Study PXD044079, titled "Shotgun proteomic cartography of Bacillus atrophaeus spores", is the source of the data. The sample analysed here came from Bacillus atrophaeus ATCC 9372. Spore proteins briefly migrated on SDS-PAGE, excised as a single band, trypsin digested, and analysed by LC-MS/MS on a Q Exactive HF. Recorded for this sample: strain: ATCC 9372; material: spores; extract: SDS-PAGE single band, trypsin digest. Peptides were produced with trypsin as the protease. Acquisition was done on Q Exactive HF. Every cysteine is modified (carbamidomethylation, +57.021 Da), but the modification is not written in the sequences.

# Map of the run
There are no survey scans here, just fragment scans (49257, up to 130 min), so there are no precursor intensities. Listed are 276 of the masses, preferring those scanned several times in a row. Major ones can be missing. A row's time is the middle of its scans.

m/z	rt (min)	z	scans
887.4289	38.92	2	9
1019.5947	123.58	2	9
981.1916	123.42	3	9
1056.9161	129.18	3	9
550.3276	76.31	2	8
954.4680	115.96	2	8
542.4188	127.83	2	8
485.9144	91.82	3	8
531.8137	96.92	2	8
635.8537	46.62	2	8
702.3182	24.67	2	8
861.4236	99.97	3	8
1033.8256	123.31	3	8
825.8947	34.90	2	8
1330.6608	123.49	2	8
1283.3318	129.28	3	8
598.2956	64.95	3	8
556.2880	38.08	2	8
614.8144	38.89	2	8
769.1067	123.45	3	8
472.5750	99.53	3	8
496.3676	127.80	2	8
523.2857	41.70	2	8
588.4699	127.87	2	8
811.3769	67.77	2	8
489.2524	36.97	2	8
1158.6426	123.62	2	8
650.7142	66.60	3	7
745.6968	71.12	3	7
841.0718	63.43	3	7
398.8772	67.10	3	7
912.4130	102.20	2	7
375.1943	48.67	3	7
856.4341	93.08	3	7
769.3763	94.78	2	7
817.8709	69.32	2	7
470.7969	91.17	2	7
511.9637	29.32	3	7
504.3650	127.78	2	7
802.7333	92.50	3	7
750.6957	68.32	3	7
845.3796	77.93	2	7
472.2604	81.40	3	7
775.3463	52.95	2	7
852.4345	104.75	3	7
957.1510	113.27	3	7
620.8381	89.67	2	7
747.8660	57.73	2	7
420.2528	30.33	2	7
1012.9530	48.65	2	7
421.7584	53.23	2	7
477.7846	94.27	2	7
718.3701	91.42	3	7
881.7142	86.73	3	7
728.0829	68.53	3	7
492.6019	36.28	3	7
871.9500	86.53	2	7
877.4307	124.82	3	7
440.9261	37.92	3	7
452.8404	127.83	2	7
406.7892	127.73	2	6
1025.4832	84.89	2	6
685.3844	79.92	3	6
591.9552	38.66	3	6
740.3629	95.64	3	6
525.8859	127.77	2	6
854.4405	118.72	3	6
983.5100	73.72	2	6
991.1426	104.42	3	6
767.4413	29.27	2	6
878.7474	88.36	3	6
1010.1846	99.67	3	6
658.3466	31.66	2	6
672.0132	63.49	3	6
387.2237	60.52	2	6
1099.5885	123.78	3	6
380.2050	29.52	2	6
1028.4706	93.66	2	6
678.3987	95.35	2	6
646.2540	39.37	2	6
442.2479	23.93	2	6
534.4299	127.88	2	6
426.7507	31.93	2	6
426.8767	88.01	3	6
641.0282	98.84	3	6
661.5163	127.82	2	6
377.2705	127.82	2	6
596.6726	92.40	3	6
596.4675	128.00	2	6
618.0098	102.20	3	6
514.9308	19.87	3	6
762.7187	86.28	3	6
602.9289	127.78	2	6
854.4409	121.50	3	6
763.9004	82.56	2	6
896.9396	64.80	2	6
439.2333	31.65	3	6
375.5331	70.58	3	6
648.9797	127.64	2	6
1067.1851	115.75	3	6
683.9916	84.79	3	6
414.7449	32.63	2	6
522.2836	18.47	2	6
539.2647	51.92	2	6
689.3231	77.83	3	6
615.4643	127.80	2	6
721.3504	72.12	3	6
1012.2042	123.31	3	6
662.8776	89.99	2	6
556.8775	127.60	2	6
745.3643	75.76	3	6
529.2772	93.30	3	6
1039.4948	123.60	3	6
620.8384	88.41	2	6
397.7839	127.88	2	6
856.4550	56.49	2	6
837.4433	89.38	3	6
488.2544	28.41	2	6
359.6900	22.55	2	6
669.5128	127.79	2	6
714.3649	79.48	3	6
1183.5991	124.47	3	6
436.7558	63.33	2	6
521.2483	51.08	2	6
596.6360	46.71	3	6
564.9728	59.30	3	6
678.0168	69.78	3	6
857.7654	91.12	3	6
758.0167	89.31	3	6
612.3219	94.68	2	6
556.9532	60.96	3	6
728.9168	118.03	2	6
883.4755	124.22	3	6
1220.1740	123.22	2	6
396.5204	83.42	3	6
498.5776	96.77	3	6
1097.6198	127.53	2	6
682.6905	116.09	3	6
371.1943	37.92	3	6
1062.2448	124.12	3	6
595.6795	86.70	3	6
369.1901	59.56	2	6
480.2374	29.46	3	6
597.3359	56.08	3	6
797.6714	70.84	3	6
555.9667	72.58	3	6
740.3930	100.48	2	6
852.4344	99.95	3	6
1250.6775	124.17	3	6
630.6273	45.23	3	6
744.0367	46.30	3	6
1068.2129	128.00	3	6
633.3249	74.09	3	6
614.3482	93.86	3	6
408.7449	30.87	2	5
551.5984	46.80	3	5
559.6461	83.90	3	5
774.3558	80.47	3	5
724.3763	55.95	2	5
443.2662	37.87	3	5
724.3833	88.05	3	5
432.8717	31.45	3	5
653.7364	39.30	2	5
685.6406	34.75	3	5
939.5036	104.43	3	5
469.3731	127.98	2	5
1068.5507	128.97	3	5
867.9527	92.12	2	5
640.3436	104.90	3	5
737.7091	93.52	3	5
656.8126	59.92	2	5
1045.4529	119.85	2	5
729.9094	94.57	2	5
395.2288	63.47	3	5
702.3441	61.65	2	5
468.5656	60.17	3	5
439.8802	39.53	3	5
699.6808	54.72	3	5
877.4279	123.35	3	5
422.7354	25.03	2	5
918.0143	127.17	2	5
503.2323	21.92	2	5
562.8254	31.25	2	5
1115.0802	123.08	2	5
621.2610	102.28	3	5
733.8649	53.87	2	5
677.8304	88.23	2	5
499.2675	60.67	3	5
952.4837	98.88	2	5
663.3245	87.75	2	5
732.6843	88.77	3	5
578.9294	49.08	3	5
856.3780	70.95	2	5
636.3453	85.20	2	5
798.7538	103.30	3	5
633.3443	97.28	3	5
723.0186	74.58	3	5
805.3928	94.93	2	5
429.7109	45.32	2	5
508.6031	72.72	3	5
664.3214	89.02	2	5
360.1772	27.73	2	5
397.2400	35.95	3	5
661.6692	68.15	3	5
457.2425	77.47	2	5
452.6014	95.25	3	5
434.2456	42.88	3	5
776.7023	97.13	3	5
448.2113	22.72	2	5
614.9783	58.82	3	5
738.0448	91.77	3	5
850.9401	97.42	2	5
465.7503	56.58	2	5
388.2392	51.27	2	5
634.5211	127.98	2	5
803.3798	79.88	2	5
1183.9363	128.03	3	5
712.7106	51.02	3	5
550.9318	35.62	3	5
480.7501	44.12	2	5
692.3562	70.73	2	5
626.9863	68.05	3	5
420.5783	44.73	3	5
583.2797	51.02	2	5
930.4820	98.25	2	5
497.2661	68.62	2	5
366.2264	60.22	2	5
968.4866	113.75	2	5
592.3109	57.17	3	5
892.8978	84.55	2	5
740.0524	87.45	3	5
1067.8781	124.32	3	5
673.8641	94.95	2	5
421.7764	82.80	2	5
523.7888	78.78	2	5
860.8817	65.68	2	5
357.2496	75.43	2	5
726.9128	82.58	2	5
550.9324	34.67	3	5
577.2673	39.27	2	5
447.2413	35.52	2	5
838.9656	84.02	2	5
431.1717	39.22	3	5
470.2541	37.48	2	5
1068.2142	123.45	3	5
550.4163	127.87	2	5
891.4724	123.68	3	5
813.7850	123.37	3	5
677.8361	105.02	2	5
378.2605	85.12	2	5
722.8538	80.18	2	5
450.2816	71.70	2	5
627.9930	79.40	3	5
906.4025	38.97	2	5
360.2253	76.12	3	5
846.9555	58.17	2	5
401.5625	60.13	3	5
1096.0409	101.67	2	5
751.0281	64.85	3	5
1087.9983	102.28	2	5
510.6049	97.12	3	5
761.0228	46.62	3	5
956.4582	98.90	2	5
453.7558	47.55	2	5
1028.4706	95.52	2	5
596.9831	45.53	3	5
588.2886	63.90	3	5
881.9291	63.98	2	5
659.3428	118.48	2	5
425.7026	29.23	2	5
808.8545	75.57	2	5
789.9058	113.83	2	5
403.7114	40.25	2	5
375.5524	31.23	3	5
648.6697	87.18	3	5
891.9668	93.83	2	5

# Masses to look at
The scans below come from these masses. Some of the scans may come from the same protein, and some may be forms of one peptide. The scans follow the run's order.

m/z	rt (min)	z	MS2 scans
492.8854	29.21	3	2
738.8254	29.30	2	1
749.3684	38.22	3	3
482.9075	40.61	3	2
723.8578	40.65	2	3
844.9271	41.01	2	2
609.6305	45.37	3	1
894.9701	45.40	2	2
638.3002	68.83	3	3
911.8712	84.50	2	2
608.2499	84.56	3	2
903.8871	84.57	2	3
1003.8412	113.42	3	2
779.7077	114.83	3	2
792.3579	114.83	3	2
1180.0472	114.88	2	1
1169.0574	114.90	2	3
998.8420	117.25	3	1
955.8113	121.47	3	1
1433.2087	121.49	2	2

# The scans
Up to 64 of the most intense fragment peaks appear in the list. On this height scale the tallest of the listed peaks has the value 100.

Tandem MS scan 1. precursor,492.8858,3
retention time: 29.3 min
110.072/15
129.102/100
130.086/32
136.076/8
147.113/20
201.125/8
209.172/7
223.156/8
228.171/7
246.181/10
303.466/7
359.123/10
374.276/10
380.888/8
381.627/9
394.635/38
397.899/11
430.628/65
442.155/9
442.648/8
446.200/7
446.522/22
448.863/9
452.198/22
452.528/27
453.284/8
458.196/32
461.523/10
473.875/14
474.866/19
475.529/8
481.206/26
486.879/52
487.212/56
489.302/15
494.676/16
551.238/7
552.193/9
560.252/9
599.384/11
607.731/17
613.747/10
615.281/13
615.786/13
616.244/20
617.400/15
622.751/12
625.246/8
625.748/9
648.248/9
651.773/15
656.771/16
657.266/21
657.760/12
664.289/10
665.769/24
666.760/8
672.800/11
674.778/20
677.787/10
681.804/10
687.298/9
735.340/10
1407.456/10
Fragment annotation: [(147.113, "y1"), (246.181, "y2"), (374.276, "y3"), (489.302, "y4"), (617.400, "y5"), (560.252, "y8 2+"), (681.804, "y10 2+"), (494.676, "b7 2+"), (552.193, "b8 2+"), (616.244, "b9 2+"), (665.769, "b10 2+"), (129.102, "y1-H2O"), (130.086, "y1-NH3"), (228.171, "y2-H2O"), (599.384, "y5-H2O"), (615.281, "y9-H2O 2+"), (615.786, "y9-NH3 2+"), (672.800, "y10-H2O 2+"), (607.731, "b9-NH3 2+"), (656.771, "b10-H2O 2+"), (657.266, "b10-NH3 2+"), (486.879, "parent-H2O 3+"), (487.212, "parent-NH3 3+"), (136.076, "imm. Y")]
Best candidate: NDQYWDKDKVK plus a calcium ion in place of two protons (+37.947 Da), site not determined
Confidence: high, 90%

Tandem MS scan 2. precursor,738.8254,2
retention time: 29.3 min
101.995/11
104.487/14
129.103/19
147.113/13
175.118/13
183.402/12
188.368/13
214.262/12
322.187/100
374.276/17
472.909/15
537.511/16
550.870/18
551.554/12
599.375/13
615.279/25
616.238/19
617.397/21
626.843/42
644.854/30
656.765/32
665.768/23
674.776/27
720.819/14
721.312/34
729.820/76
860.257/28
Fragment annotation: [(147.113, "y1"), (374.276, "y3"), (617.397, "y5"), (860.257, "b6"), (616.238, "b9 2+"), (665.768, "b10 2+"), (129.103, "y1-H2O"), (656.765, "b10-H2O 2+"), (729.820, "parent-H2O 2+")]
Best candidate: NDQYWDKDKVK and a calcium ion in place of two protons (+37.947 Da), position not fixed by the fragments
Confidence: low, 40%

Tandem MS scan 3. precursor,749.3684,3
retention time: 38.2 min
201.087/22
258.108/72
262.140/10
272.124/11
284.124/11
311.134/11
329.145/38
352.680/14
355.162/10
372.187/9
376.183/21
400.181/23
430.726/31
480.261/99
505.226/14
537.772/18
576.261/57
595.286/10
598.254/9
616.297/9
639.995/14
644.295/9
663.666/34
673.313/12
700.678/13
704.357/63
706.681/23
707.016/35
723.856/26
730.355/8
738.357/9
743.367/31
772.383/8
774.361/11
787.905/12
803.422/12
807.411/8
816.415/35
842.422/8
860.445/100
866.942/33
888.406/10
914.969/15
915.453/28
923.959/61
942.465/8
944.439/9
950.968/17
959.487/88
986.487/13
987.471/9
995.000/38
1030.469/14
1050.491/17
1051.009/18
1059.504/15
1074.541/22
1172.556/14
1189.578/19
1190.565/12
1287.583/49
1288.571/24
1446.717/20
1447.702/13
Fragment annotation: [(262.140, "y2"), (376.183, "y3"), (505.226, "y4"), (576.261, "y5"), (704.357, "y6"), (352.680, "y6 2+"), (803.422, "y7"), (860.445, "y8"), (430.726, "y8 2+"), (480.261, "y9 2+"), (1074.541, "y10"), (537.772, "y10 2+"), (1189.578, "y11"), (595.286, "y11 2+"), (1446.717, "y14"), (723.856, "y14 2+"), (787.905, "y15 2+"), (816.415, "y16 2+"), (866.942, "y17 2+"), (923.959, "y18 2+"), (959.487, "y19 2+"), (995.000, "y20 2+"), (663.666, "y20 3+"), (1059.504, "y21 2+"), (706.681, "y21 3+"), (730.355, "y22 3+"), (258.108, "b3"), (329.145, "b4"), (400.181, "b5"), (944.439, "b11"), (1172.556, "b13"), (1287.583, "b14"), (644.295, "b14 2+"), (1050.491, "b22 2+"), (807.411, "y16-H2O 2+"), (915.453, "y18-NH3 2+"), (950.968, "y19-NH3 2+"), (986.487, "y20-NH3 2+"), (1051.009, "y21-NH3 2+"), (311.134, "b4-H2O"), (598.254, "b7-NH3"), (372.187, "a5"), (743.367, "parent-H2O 3+"), (201.087, "internal AE"), (272.124, "internal AEA"), (707.016, "y21 3+ isotope")]
Best candidate: GAEAANTGKGSLDDVGVKAENDK
Confidence: very high, 99%

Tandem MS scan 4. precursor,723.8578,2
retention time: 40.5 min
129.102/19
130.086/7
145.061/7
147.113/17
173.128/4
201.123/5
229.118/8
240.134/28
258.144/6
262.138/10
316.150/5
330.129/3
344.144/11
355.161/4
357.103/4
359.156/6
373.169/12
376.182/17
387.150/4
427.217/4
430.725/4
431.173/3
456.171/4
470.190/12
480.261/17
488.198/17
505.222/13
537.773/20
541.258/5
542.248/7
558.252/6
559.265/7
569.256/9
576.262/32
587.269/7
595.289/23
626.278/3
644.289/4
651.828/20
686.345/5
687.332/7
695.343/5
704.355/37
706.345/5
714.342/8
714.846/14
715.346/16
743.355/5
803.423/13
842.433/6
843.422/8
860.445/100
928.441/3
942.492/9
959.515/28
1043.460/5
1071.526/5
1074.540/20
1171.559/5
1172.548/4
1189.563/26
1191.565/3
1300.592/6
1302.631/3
Compared with scan 3, this peptide measures about 799.38 Da lighter. Shared peaks include that scan's y7, y8, y8 2+, y9 2+, y10, y10 2+, y11 and y11 2+. Moved by the same mass: scan 3's b11 to 145.061 (b2 here), b13 to 373.169 (b4 here), b14 to 488.198 (b5 here).
Fragment annotation: [(147.113, "y1"), (262.138, "y2"), (376.182, "y3"), (505.222, "y4"), (576.262, "y5"), (704.355, "y6"), (803.423, "y7"), (860.445, "y8"), (430.725, "y8 2+"), (959.515, "y9"), (480.261, "y9 2+"), (1074.540, "y10"), (537.773, "y10 2+"), (1189.563, "y11"), (595.289, "y11 2+"), (651.828, "y12 2+"), (695.343, "y13 2+"), (145.061, "b2"), (258.144, "b3"), (373.169, "b4"), (488.198, "b5"), (587.269, "b6"), (644.289, "b7"), (743.355, "b8"), (942.492, "b10"), (1071.526, "b11"), (1300.592, "b13"), (129.102, "y1-H2O"), (130.086, "y1-NH3"), (359.156, "y3-NH3"), (558.252, "y5-H2O"), (686.345, "y6-H2O"), (687.332, "y6-NH3"), (842.433, "y8-H2O"), (843.422, "y8-NH3"), (1171.559, "y11-H2O"), (1172.548, "y11-NH3"), (240.134, "b3-H2O"), (355.161, "b4-H2O"), (470.190, "b5-H2O"), (569.256, "b6-H2O"), (626.278, "b7-H2O"), (427.217, "b9-H2O 2+"), (714.846, "parent-H2O 2+"), (715.346, "parent-NH3 2+"), (173.128, "internal SL-CO"), (201.123, "internal SL"), (229.118, "internal LD"), (316.150, "internal SLD"), (330.129, "internal DDV"), (344.144, "internal LDD"), (387.150, "internal DDVG"), (431.173, "internal SLDD")]
Best candidate: GSLDDVGVKAENDK
Confidence: very high, 99%

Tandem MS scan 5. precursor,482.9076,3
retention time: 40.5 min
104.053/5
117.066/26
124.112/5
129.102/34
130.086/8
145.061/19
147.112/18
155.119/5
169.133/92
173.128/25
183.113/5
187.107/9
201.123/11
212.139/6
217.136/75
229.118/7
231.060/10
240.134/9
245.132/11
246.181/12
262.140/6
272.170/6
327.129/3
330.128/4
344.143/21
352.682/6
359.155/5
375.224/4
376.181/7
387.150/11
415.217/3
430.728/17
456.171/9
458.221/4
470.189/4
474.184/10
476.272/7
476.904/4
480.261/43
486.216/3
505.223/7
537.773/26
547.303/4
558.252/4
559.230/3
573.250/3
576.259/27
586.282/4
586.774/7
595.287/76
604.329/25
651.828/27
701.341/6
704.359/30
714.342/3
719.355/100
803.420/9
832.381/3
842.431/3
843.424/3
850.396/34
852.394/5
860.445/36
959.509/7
Same neutral mass as scan 4, in a different charge state and at about the same time. The peaks in common include scan 4's y7, y8, y8 2+, y9, y9 2+, y10 2+, y11 2+ and y12 2+.
Fragment annotation: [(147.112, "y1"), (262.140, "y2"), (376.181, "y3"), (505.223, "y4"), (576.259, "y5"), (704.359, "y6"), (352.682, "y6 2+"), (803.420, "y7"), (860.445, "y8"), (430.728, "y8 2+"), (959.509, "y9"), (480.261, "y9 2+"), (537.773, "y10 2+"), (595.287, "y11 2+"), (651.828, "y12 2+"), (145.061, "b2"), (129.102, "y1-H2O"), (130.086, "y1-NH3"), (359.155, "y3-NH3"), (558.252, "y5-H2O"), (559.230, "y5-NH3"), (842.431, "y8-H2O"), (843.424, "y8-NH3"), (586.282, "y11-H2O 2+"), (586.774, "y11-NH3 2+"), (240.134, "b3-H2O"), (470.189, "b5-H2O"), (117.066, "a2"), (476.904, "parent-H2O 3+"), (173.128, "internal SL-CO"), (183.113, "internal SL-H2O"), (201.123, "internal SL"), (229.118, "internal LD"), (231.060, "internal DD"), (330.128, "internal DDV"), (344.143, "internal LDD"), (387.150, "internal DDVG")]
Best candidate: GSLDDVGVKAENDK
Confidence: very high, 99%
Apparently also in the isolation window: LMDGATEVK/2 at m/z 482.24, with b2 245.132, y2 246.181, y3 375.224, y4 476.272, y5 547.303, y6 604.329, y7 719.355, y8 850.396

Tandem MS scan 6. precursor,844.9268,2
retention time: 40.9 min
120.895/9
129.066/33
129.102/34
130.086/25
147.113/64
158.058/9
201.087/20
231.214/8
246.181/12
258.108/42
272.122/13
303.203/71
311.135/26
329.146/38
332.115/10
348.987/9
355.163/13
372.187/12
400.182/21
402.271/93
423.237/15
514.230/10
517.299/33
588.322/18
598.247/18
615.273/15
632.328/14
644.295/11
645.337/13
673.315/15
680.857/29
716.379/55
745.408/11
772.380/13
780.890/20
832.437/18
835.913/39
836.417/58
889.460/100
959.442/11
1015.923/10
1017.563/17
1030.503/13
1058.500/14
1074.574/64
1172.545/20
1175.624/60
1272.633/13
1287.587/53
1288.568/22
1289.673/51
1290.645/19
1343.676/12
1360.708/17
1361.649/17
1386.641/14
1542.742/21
Relative to scan 3, this peptide measures about 557.24 Da lighter. Recurring here: scan 3's b3, b4, b5, b13, b14 and b14 2+. Moved by the same mass: that scan's y6 to 147.113 (y1 here), y7 to 246.181 (y2 here), y8 to 303.203 (y3 here), y10 to 517.299 (y5 here), y11 to 632.328 (y6 here).
Fragment annotation: [(147.113, "y1"), (246.181, "y2"), (303.203, "y3"), (402.271, "y4"), (517.299, "y5"), (632.328, "y6"), (745.408, "y7"), (832.437, "y8"), (889.460, "y9"), (1017.563, "y10"), (1074.574, "y11"), (1175.624, "y12"), (588.322, "y12 2+"), (1289.673, "y13"), (645.337, "y13 2+"), (1360.708, "y14"), (680.857, "y14 2+"), (716.379, "y15 2+"), (780.890, "y16 2+"), (129.066, "b2"), (258.108, "b3"), (329.146, "b4"), (400.182, "b5"), (514.230, "b6"), (615.273, "b7"), (1172.545, "b13"), (1287.587, "b14"), (644.295, "b14 2+"), (1386.641, "b15"), (1542.742, "b17"), (129.102, "y1-H2O"), (130.086, "y1-NH3"), (1272.633, "y13-NH3"), (1343.676, "y14-NH3"), (772.380, "y16-NH3 2+"), (311.135, "b4-H2O"), (598.247, "b7-NH3"), (372.187, "a5"), (835.913, "parent-H2O 2+"), (836.417, "parent-NH3 2+"), (201.087, "internal AE"), (272.122, "internal AEA")]
Best candidate: GAEAANTGKGSLDDVGVK
Confidence: very high, 99%

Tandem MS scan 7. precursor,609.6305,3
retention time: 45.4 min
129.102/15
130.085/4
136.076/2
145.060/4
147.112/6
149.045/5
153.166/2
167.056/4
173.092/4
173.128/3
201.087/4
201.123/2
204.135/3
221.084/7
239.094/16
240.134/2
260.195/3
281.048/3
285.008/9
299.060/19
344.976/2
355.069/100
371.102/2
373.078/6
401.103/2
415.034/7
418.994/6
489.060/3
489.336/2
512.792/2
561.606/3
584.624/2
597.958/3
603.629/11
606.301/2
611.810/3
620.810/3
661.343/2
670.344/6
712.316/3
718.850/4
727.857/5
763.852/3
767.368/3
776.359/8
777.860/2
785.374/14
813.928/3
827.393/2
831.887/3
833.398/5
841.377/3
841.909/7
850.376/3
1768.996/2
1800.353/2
Relative to scan 4, this peptide measures about 380.17 Da heavier. Shared peaks include scan 4's b2 and y1. Shifted by that mass, divided by the ion's charge: that scan's y8 2+ to 620.810 (y11 2+ here), y9 2+ to 670.344 (y12 2+ here), y10 2+ to 727.857 (y13 2+ here), y11 2+ to 785.374 (y14 2+ here), y12 2+ to 841.909 (y15 2+ here).
Fragment annotation: [(147.112, "y1"), (260.195, "y2"), (489.336, "y4"), (620.810, "y11 2+"), (670.344, "y12 2+"), (727.857, "y13 2+"), (785.374, "y14 2+"), (841.909, "y15 2+"), (561.606, "y15 3+"), (145.060, "b2"), (129.102, "y1-H2O"), (130.085, "y1-NH3"), (611.810, "y11-H2O 2+"), (661.343, "y12-H2O 2+"), (718.850, "y13-H2O 2+"), (776.359, "y14-H2O 2+"), (833.398, "y15-NH3 2+"), (240.134, "b3-H2O"), (831.887, "b16-H2O 2+"), (603.629, "parent-H2O 3+")]
Best candidate: GSLDDVGVKAENDKTLK plus a calcium ion in place of two protons (+37.947 Da), site not determined
Confidence: high, 90%

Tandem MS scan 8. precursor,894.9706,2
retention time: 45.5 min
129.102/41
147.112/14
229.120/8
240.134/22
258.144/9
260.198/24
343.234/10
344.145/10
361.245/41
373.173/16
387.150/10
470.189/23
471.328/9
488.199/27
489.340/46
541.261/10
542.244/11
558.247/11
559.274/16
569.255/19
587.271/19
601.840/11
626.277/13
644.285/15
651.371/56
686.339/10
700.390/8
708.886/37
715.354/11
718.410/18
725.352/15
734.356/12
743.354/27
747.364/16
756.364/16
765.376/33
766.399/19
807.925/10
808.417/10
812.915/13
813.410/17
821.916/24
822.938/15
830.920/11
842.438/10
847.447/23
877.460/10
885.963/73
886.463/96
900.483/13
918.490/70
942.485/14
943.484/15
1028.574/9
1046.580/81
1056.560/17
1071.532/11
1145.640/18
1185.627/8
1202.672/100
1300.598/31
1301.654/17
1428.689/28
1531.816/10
Relative to scan 7, the neutral mass is about 37.94 Da lighter. The peaks in common include that scan's y1, y2 and y4. Moved by the same mass, divided by the ion's charge: scan 7's y11 2+ to 601.840, y12 2+ to 651.371, y13 2+ to 708.886, y14 2+ to 766.399, y15 2+ to 822.938.
Fragment annotation: [(147.112, "y1"), (260.198, "y2"), (361.245, "y3"), (489.340, "y4"), (718.410, "y6"), (847.447, "y7"), (918.490, "y8"), (1046.580, "y9"), (1145.640, "y10"), (1202.672, "y11"), (601.840, "y11 2+"), (651.371, "y12 2+"), (708.886, "y13 2+"), (1531.816, "y14"), (766.399, "y14 2+"), (822.938, "y15 2+"), (258.144, "b3"), (373.173, "b4"), (488.199, "b5"), (587.271, "b6"), (644.285, "b7"), (743.354, "b8"), (942.485, "b10"), (1071.532, "b11"), (1300.598, "b13"), (1428.689, "b14"), (765.376, "b15 2+"), (821.916, "b16 2+"), (129.102, "y1-H2O"), (343.234, "y3-H2O"), (471.328, "y4-H2O"), (700.390, "y6-H2O"), (900.483, "y8-H2O"), (1028.574, "y9-H2O"), (1185.627, "y11-NH3"), (240.134, "b3-H2O"), (470.189, "b5-H2O"), (569.255, "b6-H2O"), (626.277, "b7-H2O"), (725.352, "b8-H2O"), (756.364, "b15-H2O 2+"), (812.915, "b16-H2O 2+"), (813.410, "b16-NH3 2+"), (559.274, "a6"), (885.963, "parent-H2O 2+"), (886.463, "parent-NH3 2+"), (229.120, "internal LD"), (344.145, "internal LDD"), (387.150, "internal DDVG"), (943.484, "b10 isotope")]
Best candidate: GSLDDVGVKAENDKTLK
Confidence: very high, 99%

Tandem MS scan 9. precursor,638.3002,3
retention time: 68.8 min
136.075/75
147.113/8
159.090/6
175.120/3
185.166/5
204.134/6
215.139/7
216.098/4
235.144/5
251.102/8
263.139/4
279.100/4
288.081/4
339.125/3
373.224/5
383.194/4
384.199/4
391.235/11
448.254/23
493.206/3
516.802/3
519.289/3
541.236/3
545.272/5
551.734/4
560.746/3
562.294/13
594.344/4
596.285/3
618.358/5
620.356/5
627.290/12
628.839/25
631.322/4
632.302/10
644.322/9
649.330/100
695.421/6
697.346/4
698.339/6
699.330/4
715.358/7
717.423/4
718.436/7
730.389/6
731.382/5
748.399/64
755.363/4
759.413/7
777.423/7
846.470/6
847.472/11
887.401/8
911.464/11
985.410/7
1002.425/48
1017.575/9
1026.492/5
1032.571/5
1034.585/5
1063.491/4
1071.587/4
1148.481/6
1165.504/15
Fragment annotation: [(147.113, "y1"), (391.235, "y3"), (448.254, "y4"), (562.294, "y5"), (649.330, "y6"), (748.399, "y7"), (911.464, "y8"), (1026.492, "y9"), (644.322, "b5"), (715.358, "b6"), (887.401, "b8"), (1002.425, "b9"), (1165.504, "b10"), (373.224, "y3-H2O"), (545.272, "y5-NH3"), (631.322, "y6-H2O"), (730.389, "y7-H2O"), (731.382, "y7-NH3"), (627.290, "b5-NH3"), (697.346, "b6-H2O"), (985.410, "b9-NH3"), (493.206, "b9-NH3 2+"), (632.302, "parent-H2O 3+"), (216.098, "internal NT"), (235.144, "internal YV-CO"), (251.102, "internal DY-CO"), (263.139, "internal YV"), (279.100, "internal DY"), (288.081, "internal GDD"), (136.075, "imm. Y"), (159.090, "imm. W")]
Best candidate: KWNTNAGDDYVSNGPFK
Confidence: very high, 99%

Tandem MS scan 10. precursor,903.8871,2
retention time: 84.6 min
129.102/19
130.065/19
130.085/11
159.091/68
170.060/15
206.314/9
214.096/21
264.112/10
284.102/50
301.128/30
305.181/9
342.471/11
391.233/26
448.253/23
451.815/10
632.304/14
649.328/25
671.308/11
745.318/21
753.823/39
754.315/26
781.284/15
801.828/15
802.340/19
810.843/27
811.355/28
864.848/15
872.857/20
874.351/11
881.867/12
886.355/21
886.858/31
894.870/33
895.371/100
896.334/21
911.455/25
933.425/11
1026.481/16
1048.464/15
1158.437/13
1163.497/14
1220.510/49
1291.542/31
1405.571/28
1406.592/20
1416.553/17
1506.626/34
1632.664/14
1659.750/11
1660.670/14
Compared with scan 9, this peptide measures about 106.12 Da lighter. The peaks in common include that scan's y3, y4, y6, y8 and y9. Moved by the same mass: scan 9's b8 to 781.284 (b7 here).
Fragment annotation: [(391.233, "y3"), (448.253, "y4"), (649.328, "y6"), (911.455, "y8"), (1026.481, "y9"), (1163.497, "y10"), (1220.510, "y11"), (1291.542, "y12"), (1405.571, "y13"), (1506.626, "y14"), (753.823, "y14 2+"), (810.843, "y15 2+"), (301.128, "b2"), (781.284, "b7"), (1158.437, "b10"), (1416.553, "b13"), (1660.670, "b15"), (129.102, "y1-H2O"), (130.085, "y1-NH3"), (632.304, "y6-NH3"), (745.318, "y14-NH3 2+"), (801.828, "y15-H2O 2+"), (802.340, "y15-NH3 2+"), (284.102, "b2-NH3"), (1632.664, "a15"), (894.870, "parent-H2O 2+"), (895.371, "parent-NH3 2+"), (159.091, "imm. W")]
Best candidate: WNTNAGDDYVSNGPFK plus a sodium ion in place of a proton (+21.982 Da), site not determined
Confidence: high, 90%

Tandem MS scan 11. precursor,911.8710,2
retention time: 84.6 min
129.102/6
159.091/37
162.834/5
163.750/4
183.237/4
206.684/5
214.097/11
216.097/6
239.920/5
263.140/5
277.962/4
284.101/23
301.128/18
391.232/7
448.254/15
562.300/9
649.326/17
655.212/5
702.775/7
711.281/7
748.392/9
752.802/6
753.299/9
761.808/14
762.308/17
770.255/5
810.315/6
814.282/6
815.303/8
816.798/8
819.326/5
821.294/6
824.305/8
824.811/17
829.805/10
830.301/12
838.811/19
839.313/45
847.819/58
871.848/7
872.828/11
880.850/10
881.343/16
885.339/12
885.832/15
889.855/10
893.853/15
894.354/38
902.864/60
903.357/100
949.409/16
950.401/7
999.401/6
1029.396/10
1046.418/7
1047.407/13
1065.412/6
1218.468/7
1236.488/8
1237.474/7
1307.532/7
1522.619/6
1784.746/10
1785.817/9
Compared with scan 10, the neutral mass is about 15.97 Da heavier. The peaks in common include that scan's b2, y3, y4 and y6. Shifted by that mass, divided by the ion's charge: scan 10's y11 to 1236.488, y12 to 1307.532, y14 to 1522.619, y14 2+ to 761.808.
Fragment annotation: [(391.232, "y3"), (448.254, "y4"), (562.300, "y5"), (649.326, "y6"), (748.392, "y7"), (1236.488, "y11"), (1307.532, "y12"), (711.281, "y13 2+"), (1522.619, "y14"), (761.808, "y14 2+"), (301.128, "b2"), (129.102, "y1-H2O"), (1218.468, "y11-H2O"), (702.775, "y13-NH3 2+"), (752.802, "y14-H2O 2+"), (753.299, "y14-NH3 2+"), (810.315, "y15-NH3 2+"), (284.101, "b2-NH3"), (902.864, "parent-H2O 2+"), (903.357, "parent-NH3 2+"), (216.097, "internal NT"), (263.140, "internal YV"), (159.091, "imm. W"), (762.308, "y14 2+ isotope")]
Best candidate: WNTNAGDDYVSNGPFK with a calcium ion in place of two protons (+37.947 Da); the site is not settled
Confidence: high, 90%

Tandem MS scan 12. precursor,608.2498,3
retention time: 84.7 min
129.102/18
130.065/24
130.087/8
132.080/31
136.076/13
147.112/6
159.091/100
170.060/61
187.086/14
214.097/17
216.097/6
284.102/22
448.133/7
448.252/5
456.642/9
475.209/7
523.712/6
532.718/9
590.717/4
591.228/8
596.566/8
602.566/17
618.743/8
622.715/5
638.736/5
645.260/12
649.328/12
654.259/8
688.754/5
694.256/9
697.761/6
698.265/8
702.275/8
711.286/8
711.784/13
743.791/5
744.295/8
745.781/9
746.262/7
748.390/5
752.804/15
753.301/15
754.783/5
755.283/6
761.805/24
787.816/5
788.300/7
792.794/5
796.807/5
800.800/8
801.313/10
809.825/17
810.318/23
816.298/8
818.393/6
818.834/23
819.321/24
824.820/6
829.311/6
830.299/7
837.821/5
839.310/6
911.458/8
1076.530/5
Same neutral mass as scan 11, at another charge and at about the same time. A modification may sit on another residue here, which would move the fragments between the two sites. Recurring here: that scan's y4, y6, y7, y13 2+ and y14 2+.
Fragment annotation: [(147.112, "y1"), (448.252, "y4"), (649.328, "y6"), (748.390, "y7"), (911.458, "y8"), (532.718, "y9 2+"), (618.743, "y11 2+"), (654.259, "y12 2+"), (711.286, "y13 2+"), (761.805, "y14 2+"), (818.834, "y15 2+"), (129.102, "y1-H2O"), (130.087, "y1-NH3"), (523.712, "y9-H2O 2+"), (645.260, "y12-H2O 2+"), (702.275, "y13-H2O 2+"), (752.804, "y14-H2O 2+"), (753.301, "y14-NH3 2+"), (809.825, "y15-H2O 2+"), (810.318, "y15-NH3 2+"), (284.102, "b2-NH3"), (602.566, "parent-NH3 3+"), (216.097, "internal NT"), (136.076, "imm. Y"), (159.091, "imm. W")]
Best candidate: WNTNAGDDYVSNGPFK, carrying a calcium ion in place of two protons (+37.947 Da) at an undetermined site
Confidence: high, 90%

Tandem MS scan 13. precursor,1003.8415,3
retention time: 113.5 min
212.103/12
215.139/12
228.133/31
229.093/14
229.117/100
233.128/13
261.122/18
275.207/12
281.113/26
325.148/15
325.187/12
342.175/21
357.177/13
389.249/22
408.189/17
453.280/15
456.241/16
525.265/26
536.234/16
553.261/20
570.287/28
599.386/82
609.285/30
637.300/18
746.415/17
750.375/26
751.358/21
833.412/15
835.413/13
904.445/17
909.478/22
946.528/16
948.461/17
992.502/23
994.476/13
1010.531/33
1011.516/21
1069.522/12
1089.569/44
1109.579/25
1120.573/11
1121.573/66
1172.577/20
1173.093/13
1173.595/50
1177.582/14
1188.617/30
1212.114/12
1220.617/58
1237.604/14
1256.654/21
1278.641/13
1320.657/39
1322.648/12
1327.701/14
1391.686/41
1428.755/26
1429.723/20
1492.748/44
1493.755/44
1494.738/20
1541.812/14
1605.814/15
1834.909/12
Fragment annotation: [(275.207, "y2"), (389.249, "y3"), (599.386, "y5"), (746.415, "y6"), (909.478, "y7"), (1010.531, "y8"), (1173.595, "y9"), (1320.657, "y10"), (1391.686, "y11"), (1492.748, "y12"), (1605.814, "y13"), (1834.909, "y15"), (1121.573, "y18 2+"), (1220.617, "y20 2+"), (229.117, "b2"), (456.241, "b4"), (570.287, "b5"), (946.528, "y8-CH4SO"), (1256.654, "y10-CH4SO"), (1327.701, "y11-CH4SO"), (1428.755, "y12-CH4SO"), (1089.569, "y18-CH4SO 2+"), (1188.617, "y20-CH4SO 2+"), (1212.114, "y20-NH3 2+"), (553.261, "b5-NH3"), (750.375, "b7-H2O"), (751.358, "b7-NH3"), (212.103, "internal NP"), (215.139, "internal LT"), (228.133, "internal LN"), (229.093, "internal NN"), (233.128, "internal PY-CO"), (261.122, "internal PY"), (325.187, "internal PIN"), (342.175, "internal LNN"), (357.177, "internal ELN"), (408.189, "internal PYF"), (453.280, "internal PINK"), (1493.755, "y12 isotope")]
Best candidate: VELNNPTPYFTQLTAFYTYM(ox)PINKK
Confidence: very high, 99%

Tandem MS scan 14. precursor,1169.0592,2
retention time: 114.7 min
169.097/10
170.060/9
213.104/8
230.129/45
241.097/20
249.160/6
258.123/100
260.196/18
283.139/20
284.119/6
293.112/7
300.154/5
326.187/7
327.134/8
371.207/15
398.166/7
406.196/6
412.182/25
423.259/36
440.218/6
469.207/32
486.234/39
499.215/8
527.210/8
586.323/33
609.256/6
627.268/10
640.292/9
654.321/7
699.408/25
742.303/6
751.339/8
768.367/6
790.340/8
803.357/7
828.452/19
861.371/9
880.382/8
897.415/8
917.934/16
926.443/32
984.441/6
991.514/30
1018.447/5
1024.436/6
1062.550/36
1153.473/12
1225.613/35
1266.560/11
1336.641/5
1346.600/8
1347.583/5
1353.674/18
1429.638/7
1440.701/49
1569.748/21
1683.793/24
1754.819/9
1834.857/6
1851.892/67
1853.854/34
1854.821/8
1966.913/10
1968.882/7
Fragment annotation: [(260.196, "y2"), (423.259, "y3"), (586.323, "y4"), (699.408, "y5"), (828.452, "y6"), (991.514, "y7"), (1062.550, "y8"), (1225.613, "y9"), (1353.674, "y10"), (1440.701, "y11"), (1569.748, "y12"), (1683.793, "y13"), (1754.819, "y14"), (1851.892, "y15"), (926.443, "y15 2+"), (1966.913, "y16"), (258.123, "b2"), (371.207, "b3"), (486.234, "b4"), (654.321, "b6"), (768.367, "b7"), (897.415, "b8"), (984.441, "b9"), (1346.600, "b12"), (1336.641, "y10-NH3"), (1834.857, "y15-NH3"), (917.934, "y15-NH3 2+"), (751.339, "b7-NH3"), (880.382, "b8-NH3"), (230.129, "a2"), (169.097, "internal PA"), (283.139, "internal PAN"), (293.112, "internal YE"), (300.154, "internal ALD"), (327.134, "internal YY"), (398.166, "internal DPAN"), (406.196, "internal YEL"), (412.182, "internal PANE"), (440.218, "internal LYY"), (499.215, "internal PANES"), (527.210, "internal YAYE")]
Best candidate: WALDPANESQYAYELYYIK
Confidence: very high, 99%

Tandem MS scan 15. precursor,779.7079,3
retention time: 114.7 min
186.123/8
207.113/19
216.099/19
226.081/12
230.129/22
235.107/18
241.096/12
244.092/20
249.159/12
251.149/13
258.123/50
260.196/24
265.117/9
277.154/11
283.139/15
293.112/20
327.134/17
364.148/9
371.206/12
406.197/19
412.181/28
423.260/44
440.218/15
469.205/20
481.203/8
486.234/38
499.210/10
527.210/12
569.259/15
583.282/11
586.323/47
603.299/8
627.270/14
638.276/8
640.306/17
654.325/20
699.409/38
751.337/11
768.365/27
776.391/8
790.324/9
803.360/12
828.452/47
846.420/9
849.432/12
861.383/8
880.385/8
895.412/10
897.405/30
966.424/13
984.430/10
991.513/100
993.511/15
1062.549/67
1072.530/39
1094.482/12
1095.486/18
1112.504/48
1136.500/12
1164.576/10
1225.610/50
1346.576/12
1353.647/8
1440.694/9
Same neutral mass as scan 14, at another charge and at about the same time. The peaks in common include scan 14's y4, y5, y6, y7, y8, y9, y10 and y11.
Fragment annotation: [(260.196, "y2"), (423.260, "y3"), (586.323, "y4"), (699.409, "y5"), (828.452, "y6"), (991.513, "y7"), (1062.549, "y8"), (1225.610, "y9"), (1353.647, "y10"), (1440.694, "y11"), (258.123, "b2"), (371.206, "b3"), (486.234, "b4"), (583.282, "b5"), (654.325, "b6"), (768.365, "b7"), (897.405, "b8"), (984.430, "b9"), (1112.504, "b10"), (1346.576, "b12"), (751.337, "b7-NH3"), (880.385, "b8-NH3"), (966.424, "b9-H2O"), (1094.482, "b10-H2O"), (1095.486, "b10-NH3"), (230.129, "a2"), (207.113, "internal YA-CO"), (216.099, "internal SQ"), (226.081, "internal NE-H2O"), (235.107, "internal YA"), (244.092, "internal NE"), (249.159, "internal LY-CO"), (265.117, "internal YE-CO"), (277.154, "internal LY"), (283.139, "internal PAN"), (293.112, "internal YE"), (327.134, "internal YY"), (364.148, "internal AYE"), (406.197, "internal YEL"), (412.181, "internal PANE"), (440.218, "internal LYY"), (527.210, "internal YAYE"), (569.259, "internal YELY"), (627.270, "internal PANESQ")]
Best candidate: WALDPANESQYAYELYYIK
Confidence: very high, 99%

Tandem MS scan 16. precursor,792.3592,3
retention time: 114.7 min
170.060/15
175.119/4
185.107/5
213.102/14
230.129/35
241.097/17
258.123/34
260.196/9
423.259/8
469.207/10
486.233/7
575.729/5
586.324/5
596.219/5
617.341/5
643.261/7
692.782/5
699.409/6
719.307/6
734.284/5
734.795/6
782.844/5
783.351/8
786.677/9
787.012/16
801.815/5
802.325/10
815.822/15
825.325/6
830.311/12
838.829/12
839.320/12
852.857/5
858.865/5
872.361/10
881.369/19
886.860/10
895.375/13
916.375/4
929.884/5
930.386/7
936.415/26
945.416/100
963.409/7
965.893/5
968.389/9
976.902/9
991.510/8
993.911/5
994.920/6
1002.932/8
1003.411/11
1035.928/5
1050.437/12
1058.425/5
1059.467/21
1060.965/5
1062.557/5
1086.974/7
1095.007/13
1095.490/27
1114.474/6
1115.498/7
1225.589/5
Against scan 14, this peptide measures about 37.95 Da heavier. The peaks in common include scan 14's b2, b4, y2, y3, y4, y5, y7 and y8. Shifted by that mass, divided by the ion's charge: that scan's y15 2+ to 945.416.
Fragment annotation: [(260.196, "y2"), (423.259, "y3"), (586.324, "y4"), (699.409, "y5"), (991.510, "y7"), (1062.557, "y8"), (945.416, "y15 2+"), (1002.932, "y16 2+"), (1059.467, "y17 2+"), (1095.007, "y18 2+"), (258.123, "b2"), (486.233, "b4"), (852.857, "y13-NH3 2+"), (936.415, "y15-H2O 2+"), (230.129, "a2"), (786.677, "parent-NH3 3+"), (787.012, "parent-NH3 3+ isotope")]
Best candidate: WALDPANESQYAYELYYIK plus a potassium ion in place of a proton (+37.956 Da), site not determined
Confidence: high, 90%

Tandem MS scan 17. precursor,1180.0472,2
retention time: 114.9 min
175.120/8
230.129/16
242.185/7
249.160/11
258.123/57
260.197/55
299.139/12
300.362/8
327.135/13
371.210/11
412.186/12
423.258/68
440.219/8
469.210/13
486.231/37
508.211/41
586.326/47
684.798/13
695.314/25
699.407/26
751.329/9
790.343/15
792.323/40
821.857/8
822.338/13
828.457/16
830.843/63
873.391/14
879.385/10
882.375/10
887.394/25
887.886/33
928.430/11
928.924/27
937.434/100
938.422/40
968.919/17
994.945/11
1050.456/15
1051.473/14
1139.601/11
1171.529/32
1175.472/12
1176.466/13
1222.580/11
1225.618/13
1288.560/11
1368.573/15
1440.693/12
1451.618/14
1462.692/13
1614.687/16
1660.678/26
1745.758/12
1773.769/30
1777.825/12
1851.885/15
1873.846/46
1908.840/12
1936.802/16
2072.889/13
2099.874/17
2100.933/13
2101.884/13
Compared with scan 14, the neutral mass is about 21.98 Da heavier. Recurring here: that scan's y2, y3, y4, y5, y6, y9, y11 and y15. Moved by the same mass: scan 14's b4 to 508.211, b7 to 790.343, b12 to 1368.573.
Fragment annotation: [(260.197, "y2"), (423.258, "y3"), (586.326, "y4"), (699.407, "y5"), (828.457, "y6"), (1225.618, "y9"), (1440.693, "y11"), (1851.885, "y15"), (994.945, "y16 2+"), (1051.473, "y17 2+"), (258.123, "b2"), (371.210, "b3"), (508.211, "b4"), (790.343, "b7"), (1368.573, "b12"), (1660.678, "b14"), (1773.769, "b15"), (1936.802, "b16"), (2099.874, "b17"), (242.185, "y2-H2O"), (230.129, "a2"), (1908.840, "a16"), (1171.529, "parent-NH3 2+"), (299.139, "internal YY-CO"), (327.135, "internal YY"), (440.219, "internal LYY")]
Best candidate: WALDPANESQYAYELYYIK with a sodium ion in place of a proton (+21.982 Da) (unlocalised)
Confidence: high, 90%

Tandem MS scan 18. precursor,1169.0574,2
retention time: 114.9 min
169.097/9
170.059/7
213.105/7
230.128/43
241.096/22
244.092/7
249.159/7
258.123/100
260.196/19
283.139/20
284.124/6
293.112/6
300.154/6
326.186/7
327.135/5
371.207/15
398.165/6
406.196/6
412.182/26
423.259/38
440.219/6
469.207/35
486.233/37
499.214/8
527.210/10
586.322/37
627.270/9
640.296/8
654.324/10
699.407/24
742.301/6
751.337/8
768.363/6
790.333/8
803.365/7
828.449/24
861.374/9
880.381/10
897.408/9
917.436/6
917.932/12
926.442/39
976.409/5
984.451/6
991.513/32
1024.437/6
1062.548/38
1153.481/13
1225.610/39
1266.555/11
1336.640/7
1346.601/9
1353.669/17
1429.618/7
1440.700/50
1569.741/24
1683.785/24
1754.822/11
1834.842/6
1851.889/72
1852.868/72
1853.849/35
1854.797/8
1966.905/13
Same neutral mass as scan 15, in a different charge state and at about the same time. Recurring here: that scan's y4, y5, y6, y7, y8, y9, y10 and y11.
Fragment annotation: [(260.196, "y2"), (423.259, "y3"), (586.322, "y4"), (699.407, "y5"), (828.449, "y6"), (991.513, "y7"), (1062.548, "y8"), (1225.610, "y9"), (1353.669, "y10"), (1440.700, "y11"), (1569.741, "y12"), (1683.785, "y13"), (1754.822, "y14"), (1851.889, "y15"), (926.442, "y15 2+"), (1966.905, "y16"), (258.123, "b2"), (371.207, "b3"), (486.233, "b4"), (654.324, "b6"), (768.363, "b7"), (897.408, "b8"), (1346.601, "b12"), (1336.640, "y10-NH3"), (1834.842, "y15-NH3"), (917.436, "y15-H2O 2+"), (917.932, "y15-NH3 2+"), (751.337, "b7-NH3"), (880.381, "b8-NH3"), (230.128, "a2"), (169.097, "internal PA"), (244.092, "internal NE"), (283.139, "internal PAN"), (284.124, "internal DPA"), (293.112, "internal YE"), (300.154, "internal ALD"), (327.135, "internal YY"), (398.165, "internal DPAN"), (406.196, "internal YEL"), (412.182, "internal PANE"), (440.219, "internal LYY"), (499.214, "internal PANES"), (527.210, "internal YAYE"), (627.270, "internal PANESQ")]
Best candidate: WALDPANESQYAYELYYIK
Confidence: very high, 99%

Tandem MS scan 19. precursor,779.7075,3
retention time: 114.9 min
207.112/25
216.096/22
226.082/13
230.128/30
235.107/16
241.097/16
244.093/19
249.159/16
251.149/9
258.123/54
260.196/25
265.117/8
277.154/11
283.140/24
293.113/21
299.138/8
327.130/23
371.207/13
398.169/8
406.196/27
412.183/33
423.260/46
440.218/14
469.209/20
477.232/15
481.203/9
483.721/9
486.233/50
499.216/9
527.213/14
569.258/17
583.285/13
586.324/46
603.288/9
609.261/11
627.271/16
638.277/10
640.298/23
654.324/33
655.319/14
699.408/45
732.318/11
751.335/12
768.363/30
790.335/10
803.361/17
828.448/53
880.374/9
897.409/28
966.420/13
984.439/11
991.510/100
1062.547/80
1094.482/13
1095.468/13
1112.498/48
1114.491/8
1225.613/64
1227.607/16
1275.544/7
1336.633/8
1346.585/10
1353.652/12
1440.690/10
The same neutral mass as scan 18, in a different charge state and at about the same time. Recurring here: that scan's y3, y4, y5, y6, y7, y8, y9 and y11.
Fragment annotation: [(260.196, "y2"), (423.260, "y3"), (586.324, "y4"), (699.408, "y5"), (828.448, "y6"), (991.510, "y7"), (1062.547, "y8"), (1225.613, "y9"), (1440.690, "y11"), (258.123, "b2"), (371.207, "b3"), (486.233, "b4"), (583.285, "b5"), (654.324, "b6"), (768.363, "b7"), (897.409, "b8"), (984.439, "b9"), (1112.498, "b10"), (1346.585, "b12"), (1336.633, "y10-NH3"), (751.335, "b7-NH3"), (880.374, "b8-NH3"), (966.420, "b9-H2O"), (1094.482, "b10-H2O"), (1095.468, "b10-NH3"), (230.128, "a2"), (207.112, "internal YA-CO"), (216.096, "internal SQ"), (226.082, "internal NE-H2O"), (235.107, "internal YA"), (244.093, "internal NE"), (249.159, "internal LY-CO"), (265.117, "internal YE-CO"), (277.154, "internal LY"), (283.140, "internal PAN"), (293.113, "internal YE"), (299.138, "internal YY-CO"), (327.130, "internal YY"), (398.169, "internal YAY"), (406.196, "internal YEL"), (412.183, "internal PANE"), (440.218, "internal LYY"), (477.232, "internal AYEL"), (499.216, "internal PANES"), (527.213, "internal YAYE"), (569.258, "internal YELY"), (627.271, "internal PANESQ")]
Best candidate: WALDPANESQYAYELYYIK
Confidence: very high, 99%

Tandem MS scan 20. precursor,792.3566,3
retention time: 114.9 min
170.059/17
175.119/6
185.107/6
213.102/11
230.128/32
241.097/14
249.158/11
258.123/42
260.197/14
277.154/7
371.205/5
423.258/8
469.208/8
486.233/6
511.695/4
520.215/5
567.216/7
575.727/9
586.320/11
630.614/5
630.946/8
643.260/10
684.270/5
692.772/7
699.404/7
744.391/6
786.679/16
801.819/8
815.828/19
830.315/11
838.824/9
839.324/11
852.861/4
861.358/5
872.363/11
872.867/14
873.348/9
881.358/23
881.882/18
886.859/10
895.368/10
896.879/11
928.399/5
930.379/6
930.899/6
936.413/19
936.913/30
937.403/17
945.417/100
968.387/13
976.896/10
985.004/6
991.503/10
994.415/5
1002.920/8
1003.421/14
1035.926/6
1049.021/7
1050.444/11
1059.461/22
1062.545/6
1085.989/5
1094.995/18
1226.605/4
Relative to scan 14, this peptide measures about 37.94 Da heavier. Recurring here: that scan's b3, b4, y2, y3, y4, y5, y7 and y8. Shifted by that mass, divided by the ion's charge: scan 14's y15 2+ to 945.417.
Fragment annotation: [(260.197, "y2"), (423.258, "y3"), (586.320, "y4"), (699.404, "y5"), (991.503, "y7"), (1062.545, "y8"), (861.358, "y13 2+"), (896.879, "y14 2+"), (945.417, "y15 2+"), (1002.920, "y16 2+"), (1059.461, "y17 2+"), (1094.995, "y18 2+"), (258.123, "b2"), (371.205, "b3"), (486.233, "b4"), (852.861, "y13-NH3 2+"), (936.413, "y15-H2O 2+"), (936.913, "y15-NH3 2+"), (994.415, "y16-NH3 2+"), (1050.444, "y17-H2O 2+"), (1085.989, "y18-H2O 2+"), (230.128, "a2"), (786.679, "parent-NH3 3+"), (249.158, "internal LY-CO"), (277.154, "internal LY"), (1003.421, "y16 2+ isotope")]
Best candidate: WALDPANESQYAYELYYIK, carrying a calcium ion in place of two protons (+37.947 Da) at an undetermined site
Confidence: high, 90%

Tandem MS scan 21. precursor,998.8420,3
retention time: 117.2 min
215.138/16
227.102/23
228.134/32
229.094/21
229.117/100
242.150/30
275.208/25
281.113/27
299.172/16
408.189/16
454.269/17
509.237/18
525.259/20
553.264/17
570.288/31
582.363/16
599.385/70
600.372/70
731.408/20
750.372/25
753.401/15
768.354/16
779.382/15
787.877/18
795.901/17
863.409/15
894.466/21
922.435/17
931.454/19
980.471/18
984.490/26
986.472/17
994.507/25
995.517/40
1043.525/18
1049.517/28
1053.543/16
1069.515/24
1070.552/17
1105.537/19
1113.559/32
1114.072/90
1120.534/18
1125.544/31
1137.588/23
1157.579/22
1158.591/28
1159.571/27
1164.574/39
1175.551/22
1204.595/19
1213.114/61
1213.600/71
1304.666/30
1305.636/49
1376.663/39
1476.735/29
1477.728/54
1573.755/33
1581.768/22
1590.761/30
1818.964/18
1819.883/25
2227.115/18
Against scan 13, the neutral mass is about 15.00 Da lighter. The peaks in common include scan 13's b2, b5 and y2. Shifted by that mass: that scan's y6 to 731.408, y7 to 894.466, y8 to 995.517, y9 to 1158.591, y10 to 1305.636.
Fragment annotation: [(275.208, "y2"), (600.372, "y5"), (731.408, "y6"), (894.466, "y7"), (995.517, "y8"), (1158.591, "y9"), (1305.636, "y10"), (1477.728, "y12"), (795.901, "y13 2+"), (2227.115, "y18"), (1114.072, "y18 2+"), (1164.574, "y19 2+"), (1213.114, "y20 2+"), (229.117, "b2"), (570.288, "b5"), (1175.551, "b10"), (1105.537, "y18-NH3 2+"), (1204.595, "y20-NH3 2+"), (553.264, "b5-NH3"), (750.372, "b7-H2O"), (1157.579, "b10-H2O"), (1819.883, "b16-NH3"), (215.138, "internal LT"), (228.134, "internal LN"), (229.094, "internal NN"), (242.150, "internal QL"), (408.189, "internal PYF"), (509.237, "internal TPYF")]
Best candidate: VELNNPTPYFTQLTAFYTYMPIN(deam)KK
Confidence: high, 95%

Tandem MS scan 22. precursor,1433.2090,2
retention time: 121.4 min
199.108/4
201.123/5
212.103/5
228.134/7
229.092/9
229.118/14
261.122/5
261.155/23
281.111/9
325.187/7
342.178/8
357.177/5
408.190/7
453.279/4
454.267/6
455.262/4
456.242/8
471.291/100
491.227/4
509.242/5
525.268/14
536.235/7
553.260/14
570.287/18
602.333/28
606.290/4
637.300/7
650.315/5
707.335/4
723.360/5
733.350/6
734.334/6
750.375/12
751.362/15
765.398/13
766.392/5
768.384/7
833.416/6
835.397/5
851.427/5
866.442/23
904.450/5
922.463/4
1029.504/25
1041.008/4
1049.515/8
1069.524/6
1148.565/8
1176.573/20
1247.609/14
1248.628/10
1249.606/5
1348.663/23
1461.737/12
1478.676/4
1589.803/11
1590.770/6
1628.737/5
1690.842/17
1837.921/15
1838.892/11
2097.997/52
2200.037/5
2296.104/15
Relative to scan 21, this peptide measures about 129.10 Da lighter. Shared peaks include that scan's b2 and b5. Moved by the same mass, divided by the ion's charge: that scan's y9 to 1029.504 (y8 here), y18 to 2097.997 (y17 here), y18 2+ to 1049.515 (y17 2+ here), y20 2+ to 1148.565 (y19 2+ here).
Fragment annotation: [(261.155, "y2"), (471.291, "y4"), (602.333, "y5"), (765.398, "y6"), (866.442, "y7"), (1029.504, "y8"), (1176.573, "y9"), (1247.609, "y10"), (1348.663, "y11"), (1461.737, "y12"), (1589.803, "y13"), (1690.842, "y14"), (1837.921, "y15"), (2097.997, "y17"), (1049.515, "y17 2+"), (2296.104, "y19"), (1148.565, "y19 2+"), (229.118, "b2"), (456.242, "b4"), (570.287, "b5"), (768.384, "b7"), (453.279, "y4-H2O"), (454.267, "y4-NH3"), (1041.008, "y17-NH3 2+"), (553.260, "b5-NH3"), (650.315, "b6-NH3"), (750.375, "b7-H2O"), (751.362, "b7-NH3"), (201.123, "a2"), (199.108, "internal PT"), (212.103, "internal NP"), (228.134, "internal LN"), (229.092, "internal NN"), (261.122, "internal PY"), (325.187, "internal PIN"), (342.178, "internal LNN"), (357.177, "internal ELN"), (408.190, "internal PYF"), (606.290, "internal PTPYF"), (637.300, "internal PYFTQ"), (707.335, "internal PTPYFT")]
Best candidate: VELNNPTPYFTQLTAFYTYMPINK
Confidence: very high, 99%

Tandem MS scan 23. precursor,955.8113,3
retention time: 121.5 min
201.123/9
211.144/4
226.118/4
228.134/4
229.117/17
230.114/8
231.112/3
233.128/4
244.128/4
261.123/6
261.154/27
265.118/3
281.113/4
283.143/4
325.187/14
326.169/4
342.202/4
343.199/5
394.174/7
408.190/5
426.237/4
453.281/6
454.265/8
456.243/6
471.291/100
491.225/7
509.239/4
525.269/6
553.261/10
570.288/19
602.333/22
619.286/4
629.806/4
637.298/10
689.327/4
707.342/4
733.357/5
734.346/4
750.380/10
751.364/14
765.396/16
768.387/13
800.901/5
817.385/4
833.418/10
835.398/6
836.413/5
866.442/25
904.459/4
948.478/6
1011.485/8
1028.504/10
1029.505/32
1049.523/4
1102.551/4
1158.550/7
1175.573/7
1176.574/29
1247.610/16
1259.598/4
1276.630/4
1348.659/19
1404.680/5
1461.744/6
The same neutral mass as scan 22, in a different charge state and at about the same time. Shared peaks include that scan's y6, y7, y8, y9, y10, y11, y12 and y17 2+.
Fragment annotation: [(261.154, "y2"), (471.291, "y4"), (602.333, "y5"), (765.396, "y6"), (866.442, "y7"), (1029.505, "y8"), (1176.574, "y9"), (1247.610, "y10"), (1348.659, "y11"), (1461.744, "y12"), (1049.523, "y17 2+"), (229.117, "b2"), (342.202, "b3"), (456.243, "b4"), (570.288, "b5"), (768.387, "b7"), (1028.504, "b9"), (1175.573, "b10"), (1276.630, "b11"), (1404.680, "b12"), (244.128, "y2-NH3"), (453.281, "y4-H2O"), (454.265, "y4-NH3"), (553.261, "b5-NH3"), (750.380, "b7-H2O"), (751.364, "b7-NH3"), (1011.485, "b9-NH3"), (1158.550, "b10-NH3"), (1259.598, "b11-NH3"), (201.123, "a2"), (211.144, "internal PI"), (228.134, "internal LN"), (230.114, "internal TQ"), (233.128, "internal PY-CO"), (261.123, "internal PY"), (265.118, "internal YT"), (325.187, "internal PIN"), (343.199, "internal TQL"), (408.190, "internal PYF"), (509.239, "internal TPYF"), (637.298, "internal PYFTQ"), (707.342, "internal PTPYFT")]
Best candidate: VELNNPTPYFTQLTAFYTYMPINK
Confidence: very high, 99%

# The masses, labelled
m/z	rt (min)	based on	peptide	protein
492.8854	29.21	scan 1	NDQYWDKDKVK, carrying a calcium ion in place of two protons (+37.947 Da) at an undetermined site	Oligopeptide ABC transporter (Binding lipoprotein) (A0ABM5LUU7)
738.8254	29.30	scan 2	NDQYWDKDKVK, carrying a calcium ion in place of two protons (+37.947 Da) at an undetermined site (only a guess)	Oligopeptide ABC transporter (Binding lipoprotein) (A0ABM5LUU7), if the peptide is right
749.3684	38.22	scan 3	GAEAANTGKGSLDDVGVKAENDK	Oligopeptide ABC transporter (Binding lipoprotein) (A0ABM5LUU7)
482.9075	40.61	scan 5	GSLDDVGVKAENDK	Oligopeptide ABC transporter (Binding lipoprotein) (A0ABM5LUU7)
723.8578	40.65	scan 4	GSLDDVGVKAENDK	Oligopeptide ABC transporter (Binding lipoprotein) (A0ABM5LUU7)
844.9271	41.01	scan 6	GAEAANTGKGSLDDVGVK	Oligopeptide ABC transporter (Binding lipoprotein) (A0ABM5LUU7)
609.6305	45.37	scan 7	GSLDDVGVKAENDKTLK + a calcium ion in place of two protons (+37.947 Da) (site open)	Oligopeptide ABC transporter (Binding lipoprotein) (A0ABM5LUU7)
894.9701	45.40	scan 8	GSLDDVGVKAENDKTLK	Oligopeptide ABC transporter (Binding lipoprotein) (A0ABM5LUU7)
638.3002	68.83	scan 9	KWNTNAGDDYVSNGPFK	Oligopeptide ABC transporter (Binding lipoprotein) (A0ABM5LUU7)
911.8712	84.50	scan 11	WNTNAGDDYVSNGPFK, carrying a calcium ion in place of two protons (+37.947 Da) at an undetermined site	Oligopeptide ABC transporter (Binding lipoprotein) (A0ABM5LUU7)
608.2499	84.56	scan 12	WNTNAGDDYVSNGPFK plus a calcium ion in place of two protons (+37.947 Da), site not determined	Oligopeptide ABC transporter (Binding lipoprotein) (A0ABM5LUU7)
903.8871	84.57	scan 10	WNTNAGDDYVSNGPFK with a sodium ion in place of a proton (+21.982 Da) (unlocalised)	Oligopeptide ABC transporter (Binding lipoprotein) (A0ABM5LUU7)
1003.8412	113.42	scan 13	VELNNPTPYFTQLTAFYTYM(ox)PINKK	Oligopeptide ABC transporter (Binding lipoprotein) (A0ABM5LUU7)
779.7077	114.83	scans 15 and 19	WALDPANESQYAYELYYIK	Oligopeptide ABC transporter (Binding lipoprotein) (A0ABM5LUU7)
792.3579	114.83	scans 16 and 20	WALDPANESQYAYELYYIK plus a calcium ion in place of two protons (+37.947 Da), site not determined	Oligopeptide ABC transporter (Binding lipoprotein) (A0ABM5LUU7)
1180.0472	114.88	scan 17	WALDPANESQYAYELYYIK + a sodium ion in place of a proton (+21.982 Da) (site open)	Oligopeptide ABC transporter (Binding lipoprotein) (A0ABM5LUU7)
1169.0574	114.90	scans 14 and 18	WALDPANESQYAYELYYIK	Oligopeptide ABC transporter (Binding lipoprotein) (A0ABM5LUU7)
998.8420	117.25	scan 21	VELNNPTPYFTQLTAFYTYMPIN(deam)KK	Oligopeptide ABC transporter (Binding lipoprotein) (A0ABM5LUU7)
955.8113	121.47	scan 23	VELNNPTPYFTQLTAFYTYMPINK	Oligopeptide ABC transporter (Binding lipoprotein) (A0ABM5LUU7)
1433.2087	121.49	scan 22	VELNNPTPYFTQLTAFYTYMPINK	Oligopeptide ABC transporter (Binding lipoprotein) (A0ABM5LUU7)

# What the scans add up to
- Scans 1, 3, 4, 5, 6, 7, 8, 9, 10, 11, 12, 13, 14, 15, 16, 17, 18, 19, 20, 21, 22 and 23: 10 peptides of Oligopeptide ABC transporter (Binding lipoprotein) (BATR1942_03350, A0ABM5LUU7). These scans cover residues 127-196, 203-219 and 234-244 of its 545 residues. Scan 2 may belong here too.